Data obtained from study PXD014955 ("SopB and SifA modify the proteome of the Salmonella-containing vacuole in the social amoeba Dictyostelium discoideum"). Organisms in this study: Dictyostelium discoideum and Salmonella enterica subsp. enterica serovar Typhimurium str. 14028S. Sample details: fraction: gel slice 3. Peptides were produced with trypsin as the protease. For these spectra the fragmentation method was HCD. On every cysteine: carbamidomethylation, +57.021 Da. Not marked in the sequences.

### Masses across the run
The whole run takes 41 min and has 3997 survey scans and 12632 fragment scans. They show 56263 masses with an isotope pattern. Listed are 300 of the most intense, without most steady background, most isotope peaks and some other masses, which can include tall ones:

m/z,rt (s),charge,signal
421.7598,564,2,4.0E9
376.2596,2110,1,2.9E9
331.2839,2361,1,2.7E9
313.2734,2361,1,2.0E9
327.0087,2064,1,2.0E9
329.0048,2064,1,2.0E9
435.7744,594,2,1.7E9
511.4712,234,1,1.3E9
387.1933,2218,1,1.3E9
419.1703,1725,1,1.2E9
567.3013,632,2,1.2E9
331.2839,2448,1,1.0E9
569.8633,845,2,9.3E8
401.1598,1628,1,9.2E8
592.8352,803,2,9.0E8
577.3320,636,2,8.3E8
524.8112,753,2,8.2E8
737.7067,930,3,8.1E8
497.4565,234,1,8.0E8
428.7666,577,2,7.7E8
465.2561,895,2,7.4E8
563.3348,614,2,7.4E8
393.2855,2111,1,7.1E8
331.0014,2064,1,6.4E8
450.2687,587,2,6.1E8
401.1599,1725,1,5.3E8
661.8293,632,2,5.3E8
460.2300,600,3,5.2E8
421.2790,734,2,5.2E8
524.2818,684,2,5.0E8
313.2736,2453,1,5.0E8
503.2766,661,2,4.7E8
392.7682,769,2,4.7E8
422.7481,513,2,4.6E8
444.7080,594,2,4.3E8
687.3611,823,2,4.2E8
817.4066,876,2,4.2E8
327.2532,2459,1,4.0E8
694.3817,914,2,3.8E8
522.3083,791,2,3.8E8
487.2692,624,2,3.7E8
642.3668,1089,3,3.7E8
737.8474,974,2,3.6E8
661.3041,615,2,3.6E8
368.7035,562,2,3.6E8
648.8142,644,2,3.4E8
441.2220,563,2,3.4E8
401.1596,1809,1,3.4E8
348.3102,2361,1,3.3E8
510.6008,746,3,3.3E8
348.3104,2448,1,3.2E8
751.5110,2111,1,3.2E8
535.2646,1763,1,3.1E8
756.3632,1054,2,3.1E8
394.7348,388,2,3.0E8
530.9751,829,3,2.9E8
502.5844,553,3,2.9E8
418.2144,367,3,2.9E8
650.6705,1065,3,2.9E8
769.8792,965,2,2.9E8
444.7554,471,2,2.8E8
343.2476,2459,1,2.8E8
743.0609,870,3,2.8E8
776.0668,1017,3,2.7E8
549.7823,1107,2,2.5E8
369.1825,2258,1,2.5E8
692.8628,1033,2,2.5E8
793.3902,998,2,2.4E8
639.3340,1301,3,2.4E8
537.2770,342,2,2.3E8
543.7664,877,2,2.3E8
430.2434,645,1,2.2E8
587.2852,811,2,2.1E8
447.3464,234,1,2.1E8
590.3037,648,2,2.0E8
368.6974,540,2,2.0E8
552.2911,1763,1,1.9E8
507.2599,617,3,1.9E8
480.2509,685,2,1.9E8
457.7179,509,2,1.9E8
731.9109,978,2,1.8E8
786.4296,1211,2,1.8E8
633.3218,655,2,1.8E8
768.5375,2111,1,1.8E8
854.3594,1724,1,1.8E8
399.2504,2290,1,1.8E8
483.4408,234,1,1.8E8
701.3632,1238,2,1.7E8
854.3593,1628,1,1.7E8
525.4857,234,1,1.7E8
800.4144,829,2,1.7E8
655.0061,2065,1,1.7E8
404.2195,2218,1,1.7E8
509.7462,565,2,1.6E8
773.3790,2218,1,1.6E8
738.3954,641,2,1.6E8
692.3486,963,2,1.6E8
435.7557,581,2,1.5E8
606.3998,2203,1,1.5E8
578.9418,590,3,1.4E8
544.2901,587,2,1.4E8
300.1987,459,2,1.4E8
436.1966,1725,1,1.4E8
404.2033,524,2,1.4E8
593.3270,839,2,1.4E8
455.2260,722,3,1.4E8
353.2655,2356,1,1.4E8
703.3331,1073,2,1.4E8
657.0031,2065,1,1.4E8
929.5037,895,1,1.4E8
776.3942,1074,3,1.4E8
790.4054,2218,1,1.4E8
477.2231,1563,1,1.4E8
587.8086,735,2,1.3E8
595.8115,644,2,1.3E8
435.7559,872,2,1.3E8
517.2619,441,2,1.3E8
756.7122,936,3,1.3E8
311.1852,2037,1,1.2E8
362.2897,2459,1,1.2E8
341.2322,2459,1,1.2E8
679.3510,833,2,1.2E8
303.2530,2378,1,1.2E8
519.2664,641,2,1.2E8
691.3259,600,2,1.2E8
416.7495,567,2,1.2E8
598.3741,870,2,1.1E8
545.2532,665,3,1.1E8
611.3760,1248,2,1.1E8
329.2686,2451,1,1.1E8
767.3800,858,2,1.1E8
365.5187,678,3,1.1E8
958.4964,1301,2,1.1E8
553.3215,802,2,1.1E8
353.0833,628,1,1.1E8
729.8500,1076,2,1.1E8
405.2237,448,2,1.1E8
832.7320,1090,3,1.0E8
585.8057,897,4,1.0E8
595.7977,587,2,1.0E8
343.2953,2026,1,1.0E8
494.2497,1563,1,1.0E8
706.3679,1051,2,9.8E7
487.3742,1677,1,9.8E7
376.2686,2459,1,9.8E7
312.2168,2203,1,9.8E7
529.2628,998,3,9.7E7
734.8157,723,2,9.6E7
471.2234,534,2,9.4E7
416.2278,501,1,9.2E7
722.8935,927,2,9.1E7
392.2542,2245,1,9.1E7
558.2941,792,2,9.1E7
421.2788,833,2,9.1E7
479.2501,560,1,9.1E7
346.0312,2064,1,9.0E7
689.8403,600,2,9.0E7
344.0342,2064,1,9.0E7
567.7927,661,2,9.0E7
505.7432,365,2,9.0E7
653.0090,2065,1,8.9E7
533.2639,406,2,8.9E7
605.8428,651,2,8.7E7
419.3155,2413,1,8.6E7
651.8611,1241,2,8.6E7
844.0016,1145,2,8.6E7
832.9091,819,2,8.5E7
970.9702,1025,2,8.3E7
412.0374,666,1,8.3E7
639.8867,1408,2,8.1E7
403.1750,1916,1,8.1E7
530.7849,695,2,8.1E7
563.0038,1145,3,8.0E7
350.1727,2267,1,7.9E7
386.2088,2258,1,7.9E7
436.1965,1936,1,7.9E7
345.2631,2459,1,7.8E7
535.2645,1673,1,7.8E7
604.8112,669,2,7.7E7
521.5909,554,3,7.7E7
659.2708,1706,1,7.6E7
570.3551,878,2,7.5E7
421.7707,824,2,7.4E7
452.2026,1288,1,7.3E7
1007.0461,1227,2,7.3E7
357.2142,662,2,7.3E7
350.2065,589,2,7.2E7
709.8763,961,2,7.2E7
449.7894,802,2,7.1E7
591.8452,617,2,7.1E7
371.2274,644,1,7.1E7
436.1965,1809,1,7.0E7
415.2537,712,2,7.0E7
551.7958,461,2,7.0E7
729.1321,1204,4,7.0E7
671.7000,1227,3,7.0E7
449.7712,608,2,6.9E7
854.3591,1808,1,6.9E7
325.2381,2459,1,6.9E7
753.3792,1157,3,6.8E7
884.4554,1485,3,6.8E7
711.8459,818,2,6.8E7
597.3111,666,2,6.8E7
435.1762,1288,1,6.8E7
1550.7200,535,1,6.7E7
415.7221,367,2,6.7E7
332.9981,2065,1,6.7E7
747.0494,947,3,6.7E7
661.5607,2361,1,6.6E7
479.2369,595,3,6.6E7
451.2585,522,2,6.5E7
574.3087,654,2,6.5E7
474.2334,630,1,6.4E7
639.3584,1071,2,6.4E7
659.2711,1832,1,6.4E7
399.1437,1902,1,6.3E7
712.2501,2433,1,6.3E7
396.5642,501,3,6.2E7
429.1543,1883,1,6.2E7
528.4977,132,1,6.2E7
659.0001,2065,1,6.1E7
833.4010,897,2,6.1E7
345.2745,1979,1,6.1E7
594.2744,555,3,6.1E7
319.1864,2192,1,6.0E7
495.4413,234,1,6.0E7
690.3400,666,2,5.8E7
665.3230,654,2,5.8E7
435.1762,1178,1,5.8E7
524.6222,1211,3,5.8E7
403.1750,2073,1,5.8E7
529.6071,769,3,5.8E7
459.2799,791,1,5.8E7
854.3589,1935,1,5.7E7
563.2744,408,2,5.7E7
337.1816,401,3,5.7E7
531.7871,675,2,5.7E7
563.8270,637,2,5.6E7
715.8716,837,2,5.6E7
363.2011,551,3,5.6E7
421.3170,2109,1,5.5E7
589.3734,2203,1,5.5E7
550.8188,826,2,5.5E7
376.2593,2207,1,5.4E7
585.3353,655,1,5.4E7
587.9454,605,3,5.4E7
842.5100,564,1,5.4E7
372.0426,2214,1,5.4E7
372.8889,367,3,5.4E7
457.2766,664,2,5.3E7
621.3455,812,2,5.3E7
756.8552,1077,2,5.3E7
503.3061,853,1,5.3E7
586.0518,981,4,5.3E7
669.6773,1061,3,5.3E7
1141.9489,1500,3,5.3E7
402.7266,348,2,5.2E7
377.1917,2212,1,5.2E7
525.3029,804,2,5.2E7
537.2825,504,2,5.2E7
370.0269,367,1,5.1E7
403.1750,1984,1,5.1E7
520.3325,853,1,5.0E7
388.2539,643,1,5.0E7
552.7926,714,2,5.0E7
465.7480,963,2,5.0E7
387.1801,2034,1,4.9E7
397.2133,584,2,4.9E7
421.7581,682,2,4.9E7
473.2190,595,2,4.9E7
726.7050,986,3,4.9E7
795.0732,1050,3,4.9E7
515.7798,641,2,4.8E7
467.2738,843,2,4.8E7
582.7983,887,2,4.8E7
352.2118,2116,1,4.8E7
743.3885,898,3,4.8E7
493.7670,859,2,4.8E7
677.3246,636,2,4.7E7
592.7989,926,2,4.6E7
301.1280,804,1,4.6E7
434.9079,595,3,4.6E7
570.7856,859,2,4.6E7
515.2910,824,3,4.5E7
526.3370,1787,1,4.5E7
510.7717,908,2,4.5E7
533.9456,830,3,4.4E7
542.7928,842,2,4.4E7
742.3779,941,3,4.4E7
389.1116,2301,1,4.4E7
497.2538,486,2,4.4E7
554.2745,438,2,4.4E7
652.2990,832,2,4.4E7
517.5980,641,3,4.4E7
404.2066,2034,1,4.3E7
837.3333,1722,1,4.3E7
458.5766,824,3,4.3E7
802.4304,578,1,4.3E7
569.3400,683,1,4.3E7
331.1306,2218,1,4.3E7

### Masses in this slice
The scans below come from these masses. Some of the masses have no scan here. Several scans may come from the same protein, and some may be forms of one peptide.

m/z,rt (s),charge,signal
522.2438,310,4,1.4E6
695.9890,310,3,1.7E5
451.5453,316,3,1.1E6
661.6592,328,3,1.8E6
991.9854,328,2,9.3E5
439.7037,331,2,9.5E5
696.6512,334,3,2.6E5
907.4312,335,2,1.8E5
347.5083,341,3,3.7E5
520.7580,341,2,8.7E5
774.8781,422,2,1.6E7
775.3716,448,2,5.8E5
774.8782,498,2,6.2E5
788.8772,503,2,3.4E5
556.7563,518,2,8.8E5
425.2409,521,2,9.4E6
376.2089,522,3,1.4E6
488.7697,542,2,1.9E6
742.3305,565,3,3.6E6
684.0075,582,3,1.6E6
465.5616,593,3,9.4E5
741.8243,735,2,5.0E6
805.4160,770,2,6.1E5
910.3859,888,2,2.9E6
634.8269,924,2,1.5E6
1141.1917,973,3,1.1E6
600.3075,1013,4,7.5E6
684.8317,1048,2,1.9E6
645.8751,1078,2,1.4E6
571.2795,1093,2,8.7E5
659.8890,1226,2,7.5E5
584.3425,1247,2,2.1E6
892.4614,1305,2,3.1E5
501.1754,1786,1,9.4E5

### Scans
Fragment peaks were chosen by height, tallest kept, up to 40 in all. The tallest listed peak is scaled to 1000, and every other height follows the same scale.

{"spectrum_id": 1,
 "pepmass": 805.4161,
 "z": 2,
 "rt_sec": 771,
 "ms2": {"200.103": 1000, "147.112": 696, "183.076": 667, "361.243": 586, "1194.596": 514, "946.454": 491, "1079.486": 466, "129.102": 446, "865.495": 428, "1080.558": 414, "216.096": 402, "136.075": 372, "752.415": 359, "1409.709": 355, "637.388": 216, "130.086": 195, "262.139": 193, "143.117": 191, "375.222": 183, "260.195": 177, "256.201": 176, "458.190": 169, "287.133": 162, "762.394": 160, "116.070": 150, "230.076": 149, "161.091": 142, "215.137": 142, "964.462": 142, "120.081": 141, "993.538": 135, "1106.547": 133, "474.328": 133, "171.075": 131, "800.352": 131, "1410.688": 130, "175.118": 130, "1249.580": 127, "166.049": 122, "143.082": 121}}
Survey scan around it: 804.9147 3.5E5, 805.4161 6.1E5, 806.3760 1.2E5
Top candidate: AQSQNSQLDYITIK picked at isotope +1, probability 0.99
Source protein: EGF-like domain-containing protein (DDB_G0288957, Q54I84)
Peak annotations: 200.103 is b2; 147.112 is y1; 183.076 is b2-NH3; 361.243 is y3; 129.102 is y1-H2O; 865.495 is y7; 216.096 is int(QS); 136.075 is immonium Y; 752.415 is y6; 1409.709 is y12; 637.388 is y5; 130.086 is y1-NH3; 260.195 is y2; 287.133 is b3; 215.137 is int(IT); 474.328 is y4

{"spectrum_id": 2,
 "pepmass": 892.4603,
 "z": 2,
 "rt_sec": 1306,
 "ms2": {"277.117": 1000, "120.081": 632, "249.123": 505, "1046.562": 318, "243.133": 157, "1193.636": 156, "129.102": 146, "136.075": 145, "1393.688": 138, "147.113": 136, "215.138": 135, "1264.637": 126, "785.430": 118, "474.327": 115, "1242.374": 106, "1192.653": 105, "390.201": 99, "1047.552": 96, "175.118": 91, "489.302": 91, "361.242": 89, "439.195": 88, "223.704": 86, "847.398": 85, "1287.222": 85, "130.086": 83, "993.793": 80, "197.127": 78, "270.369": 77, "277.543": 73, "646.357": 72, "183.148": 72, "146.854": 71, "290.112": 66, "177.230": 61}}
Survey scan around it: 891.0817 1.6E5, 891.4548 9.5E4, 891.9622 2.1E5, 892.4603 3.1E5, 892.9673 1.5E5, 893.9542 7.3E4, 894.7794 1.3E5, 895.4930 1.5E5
Top candidate: FEIEAFTDENILTLK picked at isotope +1, probability 0.99
Source protein: Probable glutamate--tRNA ligase, cytoplasmic (gluS, Q54KB8)
Peak annotations: 277.117 is b2; 120.081 is immonium F; 249.123 is a2; 1046.562 is y9; 243.133 is int(EI); 1193.636 is y10; 129.102 is y1-H2O; 147.113 is y1; 215.138 is int(LT); 474.327 is y4; 390.201 is b3; 361.242 is y3; 130.086 is y1-NH3; 197.127 is int(LT-H2O)

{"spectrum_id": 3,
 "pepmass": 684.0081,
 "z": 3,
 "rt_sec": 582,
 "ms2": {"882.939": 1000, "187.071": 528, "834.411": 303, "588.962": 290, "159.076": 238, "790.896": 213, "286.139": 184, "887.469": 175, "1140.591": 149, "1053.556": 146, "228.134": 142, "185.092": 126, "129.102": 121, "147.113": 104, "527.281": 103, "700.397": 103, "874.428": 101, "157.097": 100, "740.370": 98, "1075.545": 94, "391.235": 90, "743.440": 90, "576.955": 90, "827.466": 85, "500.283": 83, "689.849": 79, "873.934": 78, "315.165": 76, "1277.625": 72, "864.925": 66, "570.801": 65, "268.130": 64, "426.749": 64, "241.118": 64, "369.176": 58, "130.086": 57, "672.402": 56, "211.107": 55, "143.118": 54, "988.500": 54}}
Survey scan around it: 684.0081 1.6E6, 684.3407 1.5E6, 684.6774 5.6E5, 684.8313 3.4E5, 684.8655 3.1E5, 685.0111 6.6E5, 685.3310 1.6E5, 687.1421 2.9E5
Top candidate: DAVPSTTTTTSTPNRQ[+0.9840]PFK, probability 0.55; else DAVPSTTTTTSTPN[+0.9840]RQPFK, probability 0.40
Source protein: RNA polymerase II degradation factor 1 (DDB_G0270388, Q55BS4)
Peak annotations (best match): 882.939 is y16^2; 187.071 is b2; 834.411 is y15^2; 588.962 is y16^3; 159.076 is a2; 790.896 is y14^2; 286.139 is b3; 887.469 is y7; 185.092 is int(PS); 129.102 is y1-H2O; 147.113 is y1; 874.428 is y16-H2O^2 M+1; 157.097 is int(PS-CO); 740.370 is y13^2; 1075.545 is y9; 391.235 is y3; 689.849 is y12^2; 873.934 is y16-H2O^2; 268.130 is b3-H2O; 130.086 is y1-NH3

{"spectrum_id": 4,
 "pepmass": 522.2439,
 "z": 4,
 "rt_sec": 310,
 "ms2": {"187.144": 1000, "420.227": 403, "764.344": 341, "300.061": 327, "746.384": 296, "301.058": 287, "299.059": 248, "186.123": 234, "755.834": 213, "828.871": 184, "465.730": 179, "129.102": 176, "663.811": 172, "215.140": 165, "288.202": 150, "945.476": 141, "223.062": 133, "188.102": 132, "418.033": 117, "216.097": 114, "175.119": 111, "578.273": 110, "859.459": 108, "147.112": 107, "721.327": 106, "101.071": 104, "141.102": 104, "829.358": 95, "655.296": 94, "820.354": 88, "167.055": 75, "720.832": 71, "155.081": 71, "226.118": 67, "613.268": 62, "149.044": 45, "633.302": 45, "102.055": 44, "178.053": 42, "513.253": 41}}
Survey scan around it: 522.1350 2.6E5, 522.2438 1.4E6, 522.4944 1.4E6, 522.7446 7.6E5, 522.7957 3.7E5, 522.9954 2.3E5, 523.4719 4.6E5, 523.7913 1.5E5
Top candidate: TLNTESNGNNSDHREEIR, probability 0.99
Source protein: RNA polymerase II degradation factor 1 (DDB_G0270388, Q55BS4)
Peak annotations: 187.144 is a2; 420.227 is y6^2; 764.344 is y13^2; 755.834 is y13-NH3^2; 828.871 is y14^2; 663.811 is y11^2; 215.140 is b2; 288.202 is y2; 188.102 is int(NT-CO); 216.097 is int(NT); 175.119 is y1; 578.273 is y9^2; 721.327 is y12^2 M+1; 655.296 is y11-NH3^2; 820.354 is y14-NH3^2; 720.832 is y12^2; 102.055 is immonium E

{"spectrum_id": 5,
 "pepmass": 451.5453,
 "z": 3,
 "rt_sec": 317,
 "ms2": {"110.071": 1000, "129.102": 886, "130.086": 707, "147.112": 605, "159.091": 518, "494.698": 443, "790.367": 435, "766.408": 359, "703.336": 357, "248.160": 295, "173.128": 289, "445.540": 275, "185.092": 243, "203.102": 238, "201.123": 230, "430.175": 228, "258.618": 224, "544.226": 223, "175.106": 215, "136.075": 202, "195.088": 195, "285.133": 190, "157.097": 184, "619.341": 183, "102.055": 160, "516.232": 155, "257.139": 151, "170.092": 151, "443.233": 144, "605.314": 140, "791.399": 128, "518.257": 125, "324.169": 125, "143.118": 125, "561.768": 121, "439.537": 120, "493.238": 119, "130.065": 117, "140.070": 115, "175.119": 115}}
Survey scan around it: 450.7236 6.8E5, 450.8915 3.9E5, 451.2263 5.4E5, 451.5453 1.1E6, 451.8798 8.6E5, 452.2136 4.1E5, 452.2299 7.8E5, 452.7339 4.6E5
Top candidate: ETHGHWEEVTK, probability 0.99
Source protein: RNA polymerase II degradation factor 1 (DDB_G0270388, Q55BS4)
Peak annotations: 110.071 is immonium H; 129.102 is y1-H2O; 130.086 is y1-NH3; 147.112 is y1; 159.091 is immonium W; 494.698 is b8-H2O^2; 248.160 is y2; 173.128 is int(VT-CO); 445.540 is precursor-H2O^3; 203.102 is a2; 201.123 is int(VT); 430.175 is b7-H2O^2; 544.226 is b5-H2O; 195.088 is int(HG); 102.055 is a1; 605.314 is y5; 791.399 is y6; 561.768 is y9^2; 493.238 is y8^2

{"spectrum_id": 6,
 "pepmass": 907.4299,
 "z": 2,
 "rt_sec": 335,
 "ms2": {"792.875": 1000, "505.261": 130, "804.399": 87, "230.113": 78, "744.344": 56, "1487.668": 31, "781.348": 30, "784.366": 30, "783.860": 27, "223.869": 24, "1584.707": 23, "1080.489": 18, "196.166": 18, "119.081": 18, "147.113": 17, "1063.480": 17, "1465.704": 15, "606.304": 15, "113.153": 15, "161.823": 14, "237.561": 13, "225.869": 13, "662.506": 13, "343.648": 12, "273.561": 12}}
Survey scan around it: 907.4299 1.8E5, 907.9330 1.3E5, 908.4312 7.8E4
Top candidate: TQPPQSNEQPTTPSSSK, probability 0.90
Source protein: Uncharacterized protein (DDB_G0288625, Q54IN8)
Peak annotations: 792.875 is y15^2; 505.261 is y5; 804.399 is y8; 230.113 is b2; 744.344 is y14^2; 1487.668 is y14; 784.366 is y15-NH3^2; 783.860 is y15-H2O^2; 147.113 is y1; 606.304 is y6

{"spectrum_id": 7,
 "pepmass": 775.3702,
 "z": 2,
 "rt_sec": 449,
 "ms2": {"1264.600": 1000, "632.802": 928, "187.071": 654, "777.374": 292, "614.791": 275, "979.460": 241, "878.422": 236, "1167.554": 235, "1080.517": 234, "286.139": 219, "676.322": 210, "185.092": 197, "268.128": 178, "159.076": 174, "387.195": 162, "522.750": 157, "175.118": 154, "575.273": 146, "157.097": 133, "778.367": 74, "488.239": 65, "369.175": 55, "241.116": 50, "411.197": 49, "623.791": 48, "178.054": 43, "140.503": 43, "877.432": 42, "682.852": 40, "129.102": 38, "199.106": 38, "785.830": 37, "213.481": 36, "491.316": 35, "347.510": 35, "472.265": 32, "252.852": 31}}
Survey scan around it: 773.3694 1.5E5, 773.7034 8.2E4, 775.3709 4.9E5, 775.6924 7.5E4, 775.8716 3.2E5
Top candidate: DAVPSTTTTTSTPN[+0.9840]R, probability 0.98
Source protein: RNA polymerase II degradation factor 1 (DDB_G0270388, Q55BS4)
Peak annotations: 1264.600 is y12; 632.802 is y12^2; 187.071 is b2; 777.374 is y7; 979.460 is y9; 878.422 is y8; 1167.554 is y11; 1080.517 is y10; 286.139 is b3; 676.322 is y6; 185.092 is int(PS); 268.128 is b3-H2O; 159.076 is a2; 387.195 is y3; 175.118 is y1; 575.273 is y5; 157.097 is int(PS-CO); 488.239 is y4; 623.791 is y12-H2O^2; 199.106 is int(TP)

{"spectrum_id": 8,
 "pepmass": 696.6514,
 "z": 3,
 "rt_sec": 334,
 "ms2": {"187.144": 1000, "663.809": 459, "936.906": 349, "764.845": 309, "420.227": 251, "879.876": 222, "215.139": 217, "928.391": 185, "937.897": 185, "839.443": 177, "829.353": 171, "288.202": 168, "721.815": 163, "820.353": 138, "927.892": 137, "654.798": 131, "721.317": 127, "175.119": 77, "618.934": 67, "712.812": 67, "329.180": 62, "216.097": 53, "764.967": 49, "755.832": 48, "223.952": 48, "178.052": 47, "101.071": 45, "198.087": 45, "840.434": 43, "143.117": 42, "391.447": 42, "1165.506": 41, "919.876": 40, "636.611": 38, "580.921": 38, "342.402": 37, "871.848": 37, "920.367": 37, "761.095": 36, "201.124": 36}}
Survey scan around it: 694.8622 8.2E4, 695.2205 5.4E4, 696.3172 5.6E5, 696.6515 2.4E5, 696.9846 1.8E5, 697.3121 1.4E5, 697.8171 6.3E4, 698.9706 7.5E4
Top candidate: TLNTESN[+0.9840]GNNSDHREEIR picked at isotope +1, probability 0.60; else something unlisted, probability 0.40
Source protein: RNA polymerase II degradation factor 1 (DDB_G0270388, Q55BS4), if the peptide is right
Peak annotations: 187.144 is a2; 663.809 is y11^2; 936.906 is y16^2; 764.845 is y13^2; 420.227 is y6^2; 879.876 is y15^2; 215.139 is b2; 928.391 is y16-NH3^2; 839.443 is y6; 829.353 is y14^2; 288.202 is y2; 721.815 is y12^2 M+1; 820.353 is y14-H2O^2; 927.892 is y16-H2O^2; 654.798 is y11-H2O^2; 721.317 is y12^2; 175.119 is y1; 712.812 is y12-NH3^2; 329.180 is b3; 216.097 is int(NT); 755.832 is y13-H2O^2; 198.087 is int(NT-H2O)

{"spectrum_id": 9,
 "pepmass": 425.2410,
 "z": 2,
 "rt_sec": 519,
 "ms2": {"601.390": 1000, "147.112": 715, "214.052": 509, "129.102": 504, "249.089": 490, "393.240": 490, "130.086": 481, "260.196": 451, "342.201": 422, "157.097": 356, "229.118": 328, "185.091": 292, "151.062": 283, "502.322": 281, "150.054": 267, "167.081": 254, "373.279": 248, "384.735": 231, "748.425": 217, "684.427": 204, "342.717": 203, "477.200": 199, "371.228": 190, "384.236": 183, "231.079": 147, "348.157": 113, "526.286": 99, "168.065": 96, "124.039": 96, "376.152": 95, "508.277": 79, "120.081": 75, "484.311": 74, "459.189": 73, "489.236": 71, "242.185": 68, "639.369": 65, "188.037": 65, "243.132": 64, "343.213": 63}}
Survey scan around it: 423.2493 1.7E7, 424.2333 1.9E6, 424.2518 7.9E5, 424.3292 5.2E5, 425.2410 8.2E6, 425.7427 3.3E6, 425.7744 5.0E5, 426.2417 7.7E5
Top candidate: TM[+15.9949]VEILK, probability 0.99
Source protein: RNA polymerase II degradation factor 1 (DDB_G0270388, Q55BS4)
Peak annotations: 601.390 is y5; 147.112 is y1; 129.102 is y1-H2O; 249.089 is b2; 393.240 is precursor-CH4SO^2; 130.086 is y1-NH3; 260.196 is y2; 342.201 is int(VEI); 229.118 is int(VE); 185.091 is b2-CH4SO; 502.322 is y4; 373.279 is y3; 748.425 is y6; 684.427 is y6-CH4SO; 477.200 is b4; 231.079 is b2-H2O; 348.157 is b3; 526.286 is b5-CH4SO; 376.152 is int(M[+15.9949]VE); 484.311 is y4-H2O; 459.189 is b4-H2O; 489.236 is int(M[+15.9949]VEI); 242.185 is y2-H2O; 639.369 is b6-CH4SO; 243.132 is int(EI)

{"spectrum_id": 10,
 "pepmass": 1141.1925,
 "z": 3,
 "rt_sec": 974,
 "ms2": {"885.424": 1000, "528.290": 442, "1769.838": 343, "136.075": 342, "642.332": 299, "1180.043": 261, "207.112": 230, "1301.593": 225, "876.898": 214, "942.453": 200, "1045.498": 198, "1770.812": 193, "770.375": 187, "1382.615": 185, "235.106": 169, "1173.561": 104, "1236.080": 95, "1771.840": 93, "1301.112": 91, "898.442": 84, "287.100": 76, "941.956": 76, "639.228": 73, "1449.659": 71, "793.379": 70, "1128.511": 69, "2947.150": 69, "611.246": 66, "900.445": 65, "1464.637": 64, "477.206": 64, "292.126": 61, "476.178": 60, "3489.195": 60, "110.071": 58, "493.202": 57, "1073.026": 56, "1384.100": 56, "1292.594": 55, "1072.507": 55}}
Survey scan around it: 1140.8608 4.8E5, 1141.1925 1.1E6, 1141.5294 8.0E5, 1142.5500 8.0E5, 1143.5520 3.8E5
Top candidate: AYGSNYYNQSQNFIPSHFQQFQQNPQQR picked at isotope +2, probability 0.90
Source protein: RNA polymerase II degradation factor 1 (DDB_G0270388, Q55BS4)
Peak annotations: 885.424 is y14^2; 528.290 is y4; 1769.838 is y14; 136.075 is immonium Y; 642.332 is y5; 1180.043 is y19^2; 207.112 is a2; 876.898 is y14-NH3^2; 942.453 is y15^2 M+1; 1045.498 is y8; 770.375 is y6; 1382.615 is y22^2; 235.106 is b2; 1173.561 is y9; 1301.112 is y21^2; 898.442 is y7; 941.956 is y15^2; 639.228 is b6-NH3; 793.379 is y12^2; 477.206 is int(SQNF); 292.126 is b3; 476.178 is b5-NH3; 110.071 is immonium H; 493.202 is b5; 1292.594 is y21-NH3^2; 1072.507 is y17^2

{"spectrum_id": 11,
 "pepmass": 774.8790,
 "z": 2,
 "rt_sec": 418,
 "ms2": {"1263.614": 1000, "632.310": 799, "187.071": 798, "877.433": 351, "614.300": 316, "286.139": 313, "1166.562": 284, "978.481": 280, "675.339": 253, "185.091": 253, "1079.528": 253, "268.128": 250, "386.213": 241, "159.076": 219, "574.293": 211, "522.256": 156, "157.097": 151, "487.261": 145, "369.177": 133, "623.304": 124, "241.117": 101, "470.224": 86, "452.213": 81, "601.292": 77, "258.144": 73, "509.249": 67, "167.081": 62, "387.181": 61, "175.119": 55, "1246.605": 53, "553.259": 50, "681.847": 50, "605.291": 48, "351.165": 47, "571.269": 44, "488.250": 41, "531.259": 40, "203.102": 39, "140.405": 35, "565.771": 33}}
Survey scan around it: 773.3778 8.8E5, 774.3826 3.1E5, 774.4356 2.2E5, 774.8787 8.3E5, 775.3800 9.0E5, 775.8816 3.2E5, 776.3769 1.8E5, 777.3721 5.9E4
Compared with scan 7, the neutral mass is about 0.98 Da lighter. Shared peaks include scan 7's b2, b3 and y1. Moved by the same mass: that scan's y3 to 386.213, y4 to 487.261, y5 to 574.293, y6 to 675.339, y8 to 877.433.
Top candidate: DAVPSTTTTTSTPNR, probability 0.99
Source protein: RNA polymerase II degradation factor 1 (DDB_G0270388, Q55BS4)
Peak annotations: 1263.614 is y12; 632.310 is y12^2; 187.071 is b2; 877.433 is y8; 286.139 is b3; 1166.562 is y11; 978.481 is y9; 675.339 is y6; 185.091 is int(PS); 1079.528 is y10; 268.128 is b3-H2O; 386.213 is y3; 159.076 is a2; 574.293 is y5; 157.097 is int(PS-CO); 487.261 is y4; 623.304 is y12-H2O^2; 470.224 is b5; 452.213 is b5-H2O; 258.144 is a3; 167.081 is int(PS-H2O); 175.119 is y1; 553.259 is b6-H2O; 681.847 is y13^2; 571.269 is b6; 531.259 is y10-H2O^2; 203.102 is int(TT)

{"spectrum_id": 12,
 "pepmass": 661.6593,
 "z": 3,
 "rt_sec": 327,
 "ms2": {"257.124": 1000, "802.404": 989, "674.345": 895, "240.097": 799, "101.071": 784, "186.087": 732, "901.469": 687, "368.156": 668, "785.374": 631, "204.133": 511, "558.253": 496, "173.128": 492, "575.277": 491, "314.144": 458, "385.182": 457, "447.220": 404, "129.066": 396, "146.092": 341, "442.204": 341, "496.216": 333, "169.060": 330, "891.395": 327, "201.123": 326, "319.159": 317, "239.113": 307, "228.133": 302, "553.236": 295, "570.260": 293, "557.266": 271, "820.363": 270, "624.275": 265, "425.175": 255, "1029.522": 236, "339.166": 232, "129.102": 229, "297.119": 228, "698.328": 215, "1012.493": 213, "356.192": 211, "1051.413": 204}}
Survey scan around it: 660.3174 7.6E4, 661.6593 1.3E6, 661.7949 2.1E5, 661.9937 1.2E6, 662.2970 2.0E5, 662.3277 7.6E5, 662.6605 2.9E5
Top candidate: GQQQQQQQQVQVQQDGK, probability 0.99
Source protein: RNA polymerase II degradation factor 1 (DDB_G0270388, Q55BS4)
Peak annotations: 257.124 is int(QQ); 802.404 is y7; 674.345 is y6; 101.071 is immonium Q; 186.087 is b2; 901.469 is y8; 785.374 is y7-NH3; 204.133 is y2; 558.253 is y5-NH3; 575.277 is y5; 314.144 is b3; 385.182 is int(QQQ); 447.220 is y4; 442.204 is b4; 169.060 is b2-NH3; 319.159 is y3; 228.133 is int(QV); 553.236 is b5-NH3; 570.260 is b5; 557.266 is y5-H2O; 425.175 is b4-NH3; 1029.522 is y9; 129.102 is y1-H2O; 297.119 is b3-NH3; 698.328 is b6; 1012.493 is y9-NH3; 356.192 is int(QQV)

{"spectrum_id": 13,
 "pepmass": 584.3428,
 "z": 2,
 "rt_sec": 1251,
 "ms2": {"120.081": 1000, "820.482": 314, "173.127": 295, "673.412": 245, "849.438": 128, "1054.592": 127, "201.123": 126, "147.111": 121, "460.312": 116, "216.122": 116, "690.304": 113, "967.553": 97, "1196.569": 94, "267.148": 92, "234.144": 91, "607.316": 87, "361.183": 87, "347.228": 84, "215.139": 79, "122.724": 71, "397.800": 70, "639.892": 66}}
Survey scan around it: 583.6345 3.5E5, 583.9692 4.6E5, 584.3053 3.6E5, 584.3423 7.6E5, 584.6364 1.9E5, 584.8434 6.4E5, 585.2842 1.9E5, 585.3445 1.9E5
Top candidate: LSFFNVLLSK, probability 0.99
Source protein: Probable glutamate--tRNA ligase, cytoplasmic (gluS, Q54KB8)
Peak annotations: 120.081 is immonium F; 820.482 is y7; 173.127 is a2; 673.412 is y6; 1054.592 is y9; 201.123 is b2; 147.111 is y1; 460.312 is y4; 967.553 is y8; 234.144 is y2; 361.183 is int(FNV); 347.228 is y3

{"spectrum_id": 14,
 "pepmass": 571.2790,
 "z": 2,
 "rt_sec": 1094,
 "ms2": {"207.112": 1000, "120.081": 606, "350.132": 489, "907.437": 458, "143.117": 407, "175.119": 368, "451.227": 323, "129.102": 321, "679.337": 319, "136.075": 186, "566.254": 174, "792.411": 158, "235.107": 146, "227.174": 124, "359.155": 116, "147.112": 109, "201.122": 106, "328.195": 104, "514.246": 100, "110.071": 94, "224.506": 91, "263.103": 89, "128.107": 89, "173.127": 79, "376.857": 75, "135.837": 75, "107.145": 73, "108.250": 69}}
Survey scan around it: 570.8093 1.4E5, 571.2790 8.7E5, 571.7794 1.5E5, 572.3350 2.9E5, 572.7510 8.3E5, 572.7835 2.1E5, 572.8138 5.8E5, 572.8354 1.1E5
Top candidate: SFDLIDFER, probability 0.99
Source protein: ubiquitinyl hydrolase 1 (usp7, Q869U4)
Peak annotations: 207.112 is a2; 120.081 is immonium F; 350.132 is b3; 907.437 is y7; 175.119 is y1; 451.227 is y3; 679.337 is y5; 566.254 is y4; 792.411 is y6; 235.107 is b2; 227.174 is int(LI); 263.103 is int(FD)

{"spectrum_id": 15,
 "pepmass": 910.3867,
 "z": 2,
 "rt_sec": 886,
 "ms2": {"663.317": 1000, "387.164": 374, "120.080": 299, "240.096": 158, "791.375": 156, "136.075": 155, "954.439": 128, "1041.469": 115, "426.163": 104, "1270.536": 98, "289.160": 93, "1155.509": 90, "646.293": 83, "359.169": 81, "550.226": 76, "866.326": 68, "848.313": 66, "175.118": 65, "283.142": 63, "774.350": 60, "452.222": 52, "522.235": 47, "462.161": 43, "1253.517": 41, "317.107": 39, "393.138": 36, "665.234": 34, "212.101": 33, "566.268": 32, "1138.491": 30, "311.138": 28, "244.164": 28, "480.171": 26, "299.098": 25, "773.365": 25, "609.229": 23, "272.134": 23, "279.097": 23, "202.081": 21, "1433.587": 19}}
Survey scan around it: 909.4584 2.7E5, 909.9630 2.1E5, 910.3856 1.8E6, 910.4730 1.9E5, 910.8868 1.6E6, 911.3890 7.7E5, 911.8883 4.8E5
Top candidate: [-17.0265]-QQFYDNSYQPNYNR, probability 0.99
Source protein: RNA polymerase II degradation factor 1 (DDB_G0270388, Q55BS4)
Peak annotations: 663.317 is y5; 387.164 is b3; 120.080 is immonium F; 240.096 is b2; 791.375 is y6; 136.075 is immonium Y; 954.439 is y7; 1041.469 is y8; 426.163 is int(FYD); 1270.536 is y10; 289.160 is y2; 1155.509 is y9; 646.293 is y5-NH3; 359.169 is a3; 550.226 is b4; 866.326 is b7; 848.313 is b7-H2O; 175.118 is y1; 283.142 is int(FY-CO); 774.350 is y6-NH3; 452.222 is y3; 522.235 is a4; 1253.517 is y10-NH3; 317.107 is int(DNS); 393.138 is int(YDN); 212.101 is a2; 566.268 is y4; 1138.491 is y9-NH3; 311.138 is int(FY); 480.171 is int(YDNS); 299.098 is int(DNS-H2O); 272.134 is y2-NH3; 279.097 is int(YD); 202.081 is int(NS); 1433.587 is y11

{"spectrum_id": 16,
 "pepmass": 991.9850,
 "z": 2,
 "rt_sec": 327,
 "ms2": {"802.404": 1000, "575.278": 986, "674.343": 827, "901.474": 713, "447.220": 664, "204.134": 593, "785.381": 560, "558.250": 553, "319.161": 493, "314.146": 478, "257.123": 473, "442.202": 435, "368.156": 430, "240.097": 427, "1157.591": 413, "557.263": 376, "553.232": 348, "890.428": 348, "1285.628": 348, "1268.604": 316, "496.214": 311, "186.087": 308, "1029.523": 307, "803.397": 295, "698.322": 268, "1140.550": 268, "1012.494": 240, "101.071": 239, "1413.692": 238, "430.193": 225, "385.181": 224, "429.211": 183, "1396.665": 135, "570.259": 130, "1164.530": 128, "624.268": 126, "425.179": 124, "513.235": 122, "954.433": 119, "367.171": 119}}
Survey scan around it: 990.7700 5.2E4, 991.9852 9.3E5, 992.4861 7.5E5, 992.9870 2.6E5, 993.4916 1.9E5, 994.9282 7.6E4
Same neutral mass as scan 12, at another charge and at about the same time. The peaks in common include scan 12's y2, y3, y4, y5, y6, y7, y8 and y9.
Top candidate: GQQQQQQQQVQVQQDGK, probability 0.99
Source protein: RNA polymerase II degradation factor 1 (DDB_G0270388, Q55BS4)
Peak annotations: 802.404 is y7; 575.278 is y5; 674.343 is y6; 901.474 is y8; 447.220 is y4; 204.134 is y2; 785.381 is y7-NH3; 558.250 is y5-NH3; 319.161 is y3; 314.146 is b3; 257.123 is int(QQ); 442.202 is b4; 1157.591 is y10; 557.263 is y5-H2O; 553.232 is b5-NH3; 890.428 is y15-H2O^2; 1285.628 is y11; 1268.604 is y11-NH3; 186.087 is b2; 1029.523 is y9; 698.322 is b6; 1140.550 is y10-NH3; 1012.494 is y9-NH3; 101.071 is immonium Q; 1413.692 is y12; 430.193 is y4-NH3; 385.181 is int(QQQ); 429.211 is y4-H2O; 1396.665 is y12-NH3; 570.259 is b5; 1164.530 is b10-NH3; 425.179 is b4-NH3; 954.433 is b8

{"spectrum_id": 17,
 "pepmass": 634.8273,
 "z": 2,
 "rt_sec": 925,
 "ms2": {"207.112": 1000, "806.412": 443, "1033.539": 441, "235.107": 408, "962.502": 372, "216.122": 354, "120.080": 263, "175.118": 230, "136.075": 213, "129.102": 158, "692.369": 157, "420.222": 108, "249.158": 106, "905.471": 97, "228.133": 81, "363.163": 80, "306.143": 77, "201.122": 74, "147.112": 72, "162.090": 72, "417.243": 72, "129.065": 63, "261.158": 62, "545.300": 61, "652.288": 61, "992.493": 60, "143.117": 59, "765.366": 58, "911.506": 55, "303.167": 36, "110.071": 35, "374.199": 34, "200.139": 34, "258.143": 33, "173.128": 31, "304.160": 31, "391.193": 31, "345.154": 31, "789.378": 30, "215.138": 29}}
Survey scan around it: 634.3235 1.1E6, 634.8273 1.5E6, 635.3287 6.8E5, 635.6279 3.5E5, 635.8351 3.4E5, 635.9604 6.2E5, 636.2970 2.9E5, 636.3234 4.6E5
Top candidate: SFAGVNFQLER picked at isotope +1, probability 0.99
Source protein: EGF-like domain-containing protein (DDB_G0288957, Q54I84)
Peak annotations: 207.112 is a2; 806.412 is y6; 1033.539 is y9; 235.107 is b2; 962.502 is y8; 120.080 is immonium F; 175.118 is y1; 692.369 is y5; 905.471 is y7; 228.133 is int(AGV); 363.163 is b4; 306.143 is b3; 417.243 is y3; 129.065 is int(AG); 545.300 is y4; 304.160 is y2; 345.154 is b4-H2O; 789.378 is y6-NH3

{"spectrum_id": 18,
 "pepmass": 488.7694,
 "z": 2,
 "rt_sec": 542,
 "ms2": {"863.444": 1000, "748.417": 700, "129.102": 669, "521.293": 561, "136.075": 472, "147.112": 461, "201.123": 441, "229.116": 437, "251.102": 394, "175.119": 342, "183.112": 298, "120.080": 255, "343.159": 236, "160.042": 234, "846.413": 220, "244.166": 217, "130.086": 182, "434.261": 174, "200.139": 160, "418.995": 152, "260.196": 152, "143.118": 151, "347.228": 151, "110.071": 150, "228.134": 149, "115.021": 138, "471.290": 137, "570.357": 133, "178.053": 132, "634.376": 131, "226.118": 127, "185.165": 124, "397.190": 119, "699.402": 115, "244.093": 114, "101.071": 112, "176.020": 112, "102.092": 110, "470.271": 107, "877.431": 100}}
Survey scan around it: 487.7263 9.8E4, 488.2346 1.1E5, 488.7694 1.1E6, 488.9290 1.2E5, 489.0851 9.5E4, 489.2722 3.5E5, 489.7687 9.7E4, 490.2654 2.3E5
Top candidate: IDNLSSSLK, probability 0.99
Source protein: EGF-like domain-containing protein (DDB_G0288957, Q54I84)
Peak annotations: 863.444 is y8; 748.417 is y7; 129.102 is y1-H2O; 521.293 is y5; 147.112 is y1; 201.123 is a2; 229.116 is b2; 343.159 is b3; 846.413 is y8-NH3; 130.086 is y1-NH3; 434.261 is y4; 200.139 is int(NL-CO); 260.196 is y2; 347.228 is y3; 228.134 is int(NL); 634.376 is y6

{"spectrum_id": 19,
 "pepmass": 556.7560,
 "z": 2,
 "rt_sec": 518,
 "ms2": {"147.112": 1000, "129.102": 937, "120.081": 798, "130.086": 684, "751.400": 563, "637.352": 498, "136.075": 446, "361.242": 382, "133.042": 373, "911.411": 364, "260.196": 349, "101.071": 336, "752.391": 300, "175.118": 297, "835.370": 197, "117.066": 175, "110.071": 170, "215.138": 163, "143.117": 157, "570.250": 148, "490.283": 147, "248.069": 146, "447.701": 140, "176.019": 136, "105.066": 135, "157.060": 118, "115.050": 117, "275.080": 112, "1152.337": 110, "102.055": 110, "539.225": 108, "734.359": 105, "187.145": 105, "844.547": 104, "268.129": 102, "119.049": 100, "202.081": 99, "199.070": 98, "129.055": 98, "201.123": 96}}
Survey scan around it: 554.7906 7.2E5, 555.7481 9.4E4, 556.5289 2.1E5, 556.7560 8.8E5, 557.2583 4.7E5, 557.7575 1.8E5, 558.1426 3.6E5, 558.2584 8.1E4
Top candidate: GGSCNFETLK, probability 0.99
Source protein: EGF-like domain-containing protein (DDB_G0288957, Q54I84)
Peak annotations: 147.112 is y1; 129.102 is y1-H2O; 120.081 is immonium F; 130.086 is y1-NH3; 751.400 is y6; 637.352 is y5; 361.242 is y3; 133.042 is immonium C(cam); 911.411 is y7; 260.196 is y2; 215.138 is int(TL); 490.283 is y4; 248.069 is int(SC); 447.701 is y7-NH3^2; 115.050 is b2; 275.080 is int(CN); 102.055 is immonium E; 734.359 is y6-NH3; 187.145 is int(TL-CO); 202.081 is b3

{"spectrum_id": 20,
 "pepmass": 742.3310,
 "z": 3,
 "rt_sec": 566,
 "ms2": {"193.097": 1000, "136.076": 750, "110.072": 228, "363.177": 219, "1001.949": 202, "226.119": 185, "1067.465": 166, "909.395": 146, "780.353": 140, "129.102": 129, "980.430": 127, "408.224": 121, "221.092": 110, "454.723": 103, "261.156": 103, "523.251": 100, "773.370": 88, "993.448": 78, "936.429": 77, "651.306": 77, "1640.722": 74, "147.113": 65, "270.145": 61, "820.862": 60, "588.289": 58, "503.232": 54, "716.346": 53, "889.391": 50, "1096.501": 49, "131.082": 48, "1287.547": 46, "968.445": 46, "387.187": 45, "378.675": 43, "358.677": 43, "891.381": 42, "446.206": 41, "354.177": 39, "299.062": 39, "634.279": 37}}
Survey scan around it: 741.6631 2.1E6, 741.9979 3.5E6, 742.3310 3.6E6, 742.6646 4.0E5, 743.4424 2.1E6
Top candidate: GYPQHPQQGYSAEEQDFNK picked at isotope +2, probability 0.99
Source protein: RNA polymerase II degradation factor 1 (DDB_G0270388, Q55BS4)
Peak annotations: 193.097 is a2; 136.076 is immonium Y; 110.072 is immonium H; 363.177 is int(PQH); 1001.949 is y17^2; 226.119 is int(PQ); 1067.465 is y9; 909.395 is y7; 780.353 is y6; 129.102 is y1-H2O; 980.430 is y8; 408.224 is y3; 221.092 is b2; 261.156 is y2; 523.251 is y4; 993.448 is b9; 936.429 is b8; 651.306 is y5; 1640.722 is y14; 147.113 is y1; 820.862 is y14^2; 588.289 is int(PQHPQ); 716.346 is int(PQHPQQ); 889.391 is y15^2; 131.082 is y2^2; 1287.547 is y11; 891.381 is y7-H2O; 446.206 is b4; 354.177 is int(PQQ); 634.279 is y5-NH3

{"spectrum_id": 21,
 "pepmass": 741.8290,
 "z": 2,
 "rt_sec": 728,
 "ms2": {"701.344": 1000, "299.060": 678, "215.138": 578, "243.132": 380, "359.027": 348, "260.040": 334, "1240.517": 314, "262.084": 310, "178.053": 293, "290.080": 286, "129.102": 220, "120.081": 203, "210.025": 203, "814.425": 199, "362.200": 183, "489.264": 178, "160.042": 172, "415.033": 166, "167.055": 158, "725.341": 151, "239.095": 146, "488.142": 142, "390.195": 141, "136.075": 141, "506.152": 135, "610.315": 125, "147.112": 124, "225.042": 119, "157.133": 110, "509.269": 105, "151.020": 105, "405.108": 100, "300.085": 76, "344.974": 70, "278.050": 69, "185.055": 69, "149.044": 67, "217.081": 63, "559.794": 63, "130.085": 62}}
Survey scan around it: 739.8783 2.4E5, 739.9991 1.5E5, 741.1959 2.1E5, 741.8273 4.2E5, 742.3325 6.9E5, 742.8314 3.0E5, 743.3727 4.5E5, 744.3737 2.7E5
Top candidate: LEDGDDLDTFTNK, probability 0.90
Source protein: Probable glutamate--tRNA ligase, cytoplasmic (gluS, Q54KB8)
Peak annotations: 215.138 is a2; 243.132 is b2; 1240.517 is y11; 129.102 is y1-H2O; 120.081 is immonium F; 362.200 is y3; 725.341 is y6; 610.315 is y5; 147.112 is y1; 509.269 is y4; 130.085 is y1-NH3

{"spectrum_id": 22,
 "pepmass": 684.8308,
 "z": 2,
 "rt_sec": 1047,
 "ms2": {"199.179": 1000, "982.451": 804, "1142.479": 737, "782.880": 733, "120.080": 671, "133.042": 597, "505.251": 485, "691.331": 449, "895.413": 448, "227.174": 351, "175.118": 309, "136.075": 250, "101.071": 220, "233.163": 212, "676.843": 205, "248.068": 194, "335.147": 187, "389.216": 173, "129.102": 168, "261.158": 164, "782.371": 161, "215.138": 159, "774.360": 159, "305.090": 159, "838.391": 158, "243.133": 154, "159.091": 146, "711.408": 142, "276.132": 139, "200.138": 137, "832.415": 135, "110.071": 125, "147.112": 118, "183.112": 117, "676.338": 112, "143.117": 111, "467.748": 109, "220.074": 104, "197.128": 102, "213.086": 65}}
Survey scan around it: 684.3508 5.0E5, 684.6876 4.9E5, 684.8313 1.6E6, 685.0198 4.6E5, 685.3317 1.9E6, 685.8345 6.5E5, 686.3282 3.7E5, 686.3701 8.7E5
Top candidate: LLCSGFWGICR, probability 0.99
Source protein: Delta(14)-sterol reductase (erg24, Q54PP1)
Peak annotations: 199.179 is a2; 982.451 is y8; 1142.479 is y9; 120.080 is immonium F; 133.042 is immonium C(cam); 505.251 is y4; 691.331 is y5; 895.413 is y7; 227.174 is b2; 175.118 is y1; 248.068 is int(CS); 335.147 is y2; 305.090 is int(CSG); 838.391 is y6; 159.091 is immonium W; 220.074 is int(CS-CO)

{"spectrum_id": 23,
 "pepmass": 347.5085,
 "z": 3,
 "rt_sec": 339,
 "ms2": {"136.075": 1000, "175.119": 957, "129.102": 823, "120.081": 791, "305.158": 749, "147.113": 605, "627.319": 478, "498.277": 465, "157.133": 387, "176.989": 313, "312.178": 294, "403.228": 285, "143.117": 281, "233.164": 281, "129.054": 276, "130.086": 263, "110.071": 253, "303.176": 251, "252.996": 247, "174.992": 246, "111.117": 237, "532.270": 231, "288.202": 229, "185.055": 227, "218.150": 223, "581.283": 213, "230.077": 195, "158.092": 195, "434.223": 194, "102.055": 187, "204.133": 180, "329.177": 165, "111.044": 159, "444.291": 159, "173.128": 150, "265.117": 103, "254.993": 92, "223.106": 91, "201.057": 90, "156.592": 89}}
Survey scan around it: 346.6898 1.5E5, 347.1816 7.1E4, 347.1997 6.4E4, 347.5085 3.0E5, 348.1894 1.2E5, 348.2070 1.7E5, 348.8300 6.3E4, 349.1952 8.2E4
Top candidate: DNAIESVHR, probability 0.99
Source protein: Probable glutamate--tRNA ligase, cytoplasmic (gluS, Q54KB8)
Peak annotations: 175.119 is y1; 305.158 is y5-H2O^2; 627.319 is y5; 498.277 is y4; 312.178 is y2; 110.071 is immonium H; 230.077 is b2; 158.092 is y1-NH3; 102.055 is immonium E; 156.592 is y2^2

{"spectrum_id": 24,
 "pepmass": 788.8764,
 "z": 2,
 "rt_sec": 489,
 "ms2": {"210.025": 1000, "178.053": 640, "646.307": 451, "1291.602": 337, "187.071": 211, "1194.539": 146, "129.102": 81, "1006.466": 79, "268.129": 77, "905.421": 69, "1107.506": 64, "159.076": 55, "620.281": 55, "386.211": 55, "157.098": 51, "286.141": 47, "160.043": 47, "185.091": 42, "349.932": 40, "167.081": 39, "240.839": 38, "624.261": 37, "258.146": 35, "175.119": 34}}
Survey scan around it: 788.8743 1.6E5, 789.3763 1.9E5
Top candidate: DAVPSTTTTTS[+27.9949]TPNR, probability 0.30; else DAVPSTTT[+27.9949]TTSTPNR, probability 0.15; else DAVPSTTTT[+27.9949]TSTPNR, probability 0.15; else DAVPSTTTTT[+27.9949]STPNR, probability 0.15; else something unlisted, probability 0.25
Source protein: RNA polymerase II degradation factor 1 (DDB_G0270388, Q55BS4), if the peptide is right
Peak annotations (best match): 646.307 is y12^2; 1291.602 is y12; 187.071 is b2; 1194.539 is y11; 1006.466 is y9; 268.129 is b3-H2O; 905.421 is y8; 1107.506 is y10; 159.076 is a2; 386.211 is y3; 157.098 is int(PS-CO); 286.141 is b3; 185.091 is int(PS); 167.081 is int(PS-H2O); 258.146 is a3; 175.119 is y1

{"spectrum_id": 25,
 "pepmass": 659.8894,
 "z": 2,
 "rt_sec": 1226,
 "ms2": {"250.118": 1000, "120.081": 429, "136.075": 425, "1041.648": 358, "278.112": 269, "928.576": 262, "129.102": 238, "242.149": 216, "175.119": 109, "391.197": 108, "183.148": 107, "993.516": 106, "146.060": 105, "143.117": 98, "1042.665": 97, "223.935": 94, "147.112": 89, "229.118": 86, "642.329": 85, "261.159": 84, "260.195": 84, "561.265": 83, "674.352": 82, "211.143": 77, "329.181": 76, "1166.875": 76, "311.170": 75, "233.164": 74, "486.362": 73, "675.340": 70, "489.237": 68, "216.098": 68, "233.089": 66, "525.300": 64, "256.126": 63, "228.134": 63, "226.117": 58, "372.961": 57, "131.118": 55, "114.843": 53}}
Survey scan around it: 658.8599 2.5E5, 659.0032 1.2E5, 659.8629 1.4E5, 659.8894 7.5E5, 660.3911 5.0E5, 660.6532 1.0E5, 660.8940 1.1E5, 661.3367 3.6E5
Top candidate: NYLNSLQLLLK, probability 0.75; else something unlisted, probability 0.25
Source protein: EGF-like domain-containing protein (DDB_G0288957, Q54I84), if the peptide is right
Peak annotations: 250.118 is a2; 136.075 is immonium Y; 1041.648 is y9; 278.112 is b2; 928.576 is y8; 129.102 is y1-H2O; 242.149 is int(LQ); 391.197 is b3; 147.112 is y1; 260.195 is y2; 329.181 is int(SLQ); 311.170 is int(SLQ-H2O); 486.362 is y4; 228.134 is int(LN)

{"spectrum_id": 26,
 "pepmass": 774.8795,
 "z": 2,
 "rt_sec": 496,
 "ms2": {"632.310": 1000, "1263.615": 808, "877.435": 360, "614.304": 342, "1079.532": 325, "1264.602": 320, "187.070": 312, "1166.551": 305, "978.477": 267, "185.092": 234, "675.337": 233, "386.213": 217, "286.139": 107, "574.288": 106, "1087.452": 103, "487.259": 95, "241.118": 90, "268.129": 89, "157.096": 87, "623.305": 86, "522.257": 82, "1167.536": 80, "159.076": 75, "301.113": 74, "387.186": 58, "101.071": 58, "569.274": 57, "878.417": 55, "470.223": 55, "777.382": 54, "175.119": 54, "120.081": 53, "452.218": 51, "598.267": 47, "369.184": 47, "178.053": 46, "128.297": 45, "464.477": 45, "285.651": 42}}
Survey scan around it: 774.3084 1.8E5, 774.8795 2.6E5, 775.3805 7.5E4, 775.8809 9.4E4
The same precursor as scan 11. Shared peaks include that scan's y5, y6, y8, y9, y10, y11, y12 and y12^2.
Top candidate: DAVPSTTTTTSTPNR, probability 0.99
Source protein: RNA polymerase II degradation factor 1 (DDB_G0270388, Q55BS4)
Peak annotations: 632.310 is y12^2; 1263.615 is y12; 877.435 is y8; 1079.532 is y10; 187.070 is b2; 1166.551 is y11; 978.477 is y9; 185.092 is int(PS); 675.337 is y6; 386.213 is y3; 286.139 is b3; 574.288 is y5; 487.259 is y4; 268.129 is b3-H2O; 157.096 is int(PS-CO); 623.305 is y12-H2O^2; 159.076 is a2; 387.186 is int(PSTT); 470.223 is b5; 175.119 is y1; 452.218 is b5-H2O; 369.184 is y3-NH3

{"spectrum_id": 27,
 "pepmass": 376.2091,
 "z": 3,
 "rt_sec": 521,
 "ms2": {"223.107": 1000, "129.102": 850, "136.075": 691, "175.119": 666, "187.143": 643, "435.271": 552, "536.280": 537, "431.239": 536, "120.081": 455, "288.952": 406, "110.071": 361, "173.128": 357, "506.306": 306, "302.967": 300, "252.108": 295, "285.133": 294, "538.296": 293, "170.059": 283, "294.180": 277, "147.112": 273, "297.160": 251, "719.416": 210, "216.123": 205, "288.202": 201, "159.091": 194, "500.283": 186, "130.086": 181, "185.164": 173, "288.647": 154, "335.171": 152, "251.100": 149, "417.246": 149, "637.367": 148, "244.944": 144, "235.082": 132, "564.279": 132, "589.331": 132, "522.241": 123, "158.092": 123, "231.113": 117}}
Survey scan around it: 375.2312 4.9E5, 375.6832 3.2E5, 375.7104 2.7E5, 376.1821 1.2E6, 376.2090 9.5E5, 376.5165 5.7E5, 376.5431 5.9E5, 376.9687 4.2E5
Top candidate: GVNHNVAFLR, probability 0.99
Source protein: propionyl-CoA carboxylase (pccA, Q553S7)
Peak annotations: 129.102 is a2; 175.119 is y1; 435.271 is y3; 120.081 is immonium F; 110.071 is immonium H; 506.306 is y4; 719.416 is y6; 288.202 is y2; 522.241 is b5; 158.092 is y1-NH3

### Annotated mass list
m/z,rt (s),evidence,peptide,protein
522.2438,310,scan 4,TLNTESNGNNSDHREEIR,RNA polymerase II degradation factor 1 (Q55BS4)
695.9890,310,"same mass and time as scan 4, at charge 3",TLNTESNGNNSDHREEIR,RNA polymerase II degradation factor 1 (Q55BS4)
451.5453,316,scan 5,ETHGHWEEVTK,RNA polymerase II degradation factor 1 (Q55BS4)
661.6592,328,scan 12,GQQQQQQQQVQVQQDGK,RNA polymerase II degradation factor 1 (Q55BS4)
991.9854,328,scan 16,GQQQQQQQQVQVQQDGK,RNA polymerase II degradation factor 1 (Q55BS4)
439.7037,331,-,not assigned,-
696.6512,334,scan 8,TLNTESN[+0.9840]GNNSDHREEIR picked at isotope +1 (uncertain),"RNA polymerase II degradation factor 1 (Q55BS4), if the peptide is right"
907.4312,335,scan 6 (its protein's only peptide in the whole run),TQPPQSNEQPTTPSSSK,Uncharacterized protein (Q54IN8) (rests on one peptide)
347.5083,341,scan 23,DNAIESVHR,gluS
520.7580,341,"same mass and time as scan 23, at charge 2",DNAIESVHR,gluS
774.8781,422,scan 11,DAVPSTTTTTSTPNR,RNA polymerase II degradation factor 1 (Q55BS4)
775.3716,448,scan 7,DAVPSTTTTTSTPN[+0.9840]R,RNA polymerase II degradation factor 1 (Q55BS4)
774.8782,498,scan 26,DAVPSTTTTTSTPNR,RNA polymerase II degradation factor 1 (Q55BS4)
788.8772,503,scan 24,DAVPSTTTTTS[+27.9949]TPNR (only a guess),"RNA polymerase II degradation factor 1 (Q55BS4), if the peptide is right"
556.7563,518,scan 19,GGSCNFETLK,EGF-like domain-containing protein (Q54I84)
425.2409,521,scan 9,TM[+15.9949]VEILK,RNA polymerase II degradation factor 1 (Q55BS4)
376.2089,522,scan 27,GVNHNVAFLR,pccA
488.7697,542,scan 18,IDNLSSSLK,EGF-like domain-containing protein (Q54I84)
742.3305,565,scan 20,GYPQHPQQGYSAEEQDFNK picked at isotope +2,RNA polymerase II degradation factor 1 (Q55BS4)
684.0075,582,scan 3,DAVPSTTTTTSTPNRQ[+0.9840]PFK (site uncertain),RNA polymerase II degradation factor 1 (Q55BS4)
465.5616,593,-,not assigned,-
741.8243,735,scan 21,LEDGDDLDTFTNK,gluS
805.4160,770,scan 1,AQSQNSQLDYITIK picked at isotope +1,EGF-like domain-containing protein (Q54I84)
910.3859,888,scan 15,[-17.0265]-QQFYDNSYQPNYNR,RNA polymerase II degradation factor 1 (Q55BS4)
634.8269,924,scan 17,SFAGVNFQLER picked at isotope +1,EGF-like domain-containing protein (Q54I84)
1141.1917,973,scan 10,AYGSNYYNQSQNFIPSHFQQFQQNPQQR picked at isotope +2,RNA polymerase II degradation factor 1 (Q55BS4)
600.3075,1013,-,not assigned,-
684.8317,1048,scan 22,LLCSGFWGICR,erg24
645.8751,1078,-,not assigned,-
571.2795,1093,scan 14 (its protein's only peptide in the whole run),SFDLIDFER,usp7 (rests on one peptide)
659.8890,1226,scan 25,NYLNSLQLLLK (uncertain),"EGF-like domain-containing protein (Q54I84), if the peptide is right"
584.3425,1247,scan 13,LSFFNVLLSK,gluS
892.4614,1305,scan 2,FEIEAFTDENILTLK picked at isotope +1,gluS
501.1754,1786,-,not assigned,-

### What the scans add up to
- Scans 1, 17, 18 and 19: 4 peptides of EGF-like domain-containing protein (DDB_G0288957, Q54I84). These scans cover residues 307-315, 337-346, 616-626 and 673-686 of its 742 residues. Scan 25 may belong here too.
- Scans 2, 13, 21 and 23: 4 peptides of Probable glutamate--tRNA ligase, cytoplasmic (gluS, Q54KB8). These scans cover residues 331-339, 454-463, 664-676 and 680-694 of its 764 residues.
- Scans 3, 4, 5, 7, 9, 10, 11, 12, 15, 16, 20 and 26: 9 peptides of RNA polymerase II degradation factor 1 (DDB_G0270388, Q55BS4). These scans cover residues 26-43, 82-92, 237-243, 516-534, 709-722, 748-764, 825-843 and 936-963 of its 966 residues. Scans 8 and 24 may belong here too.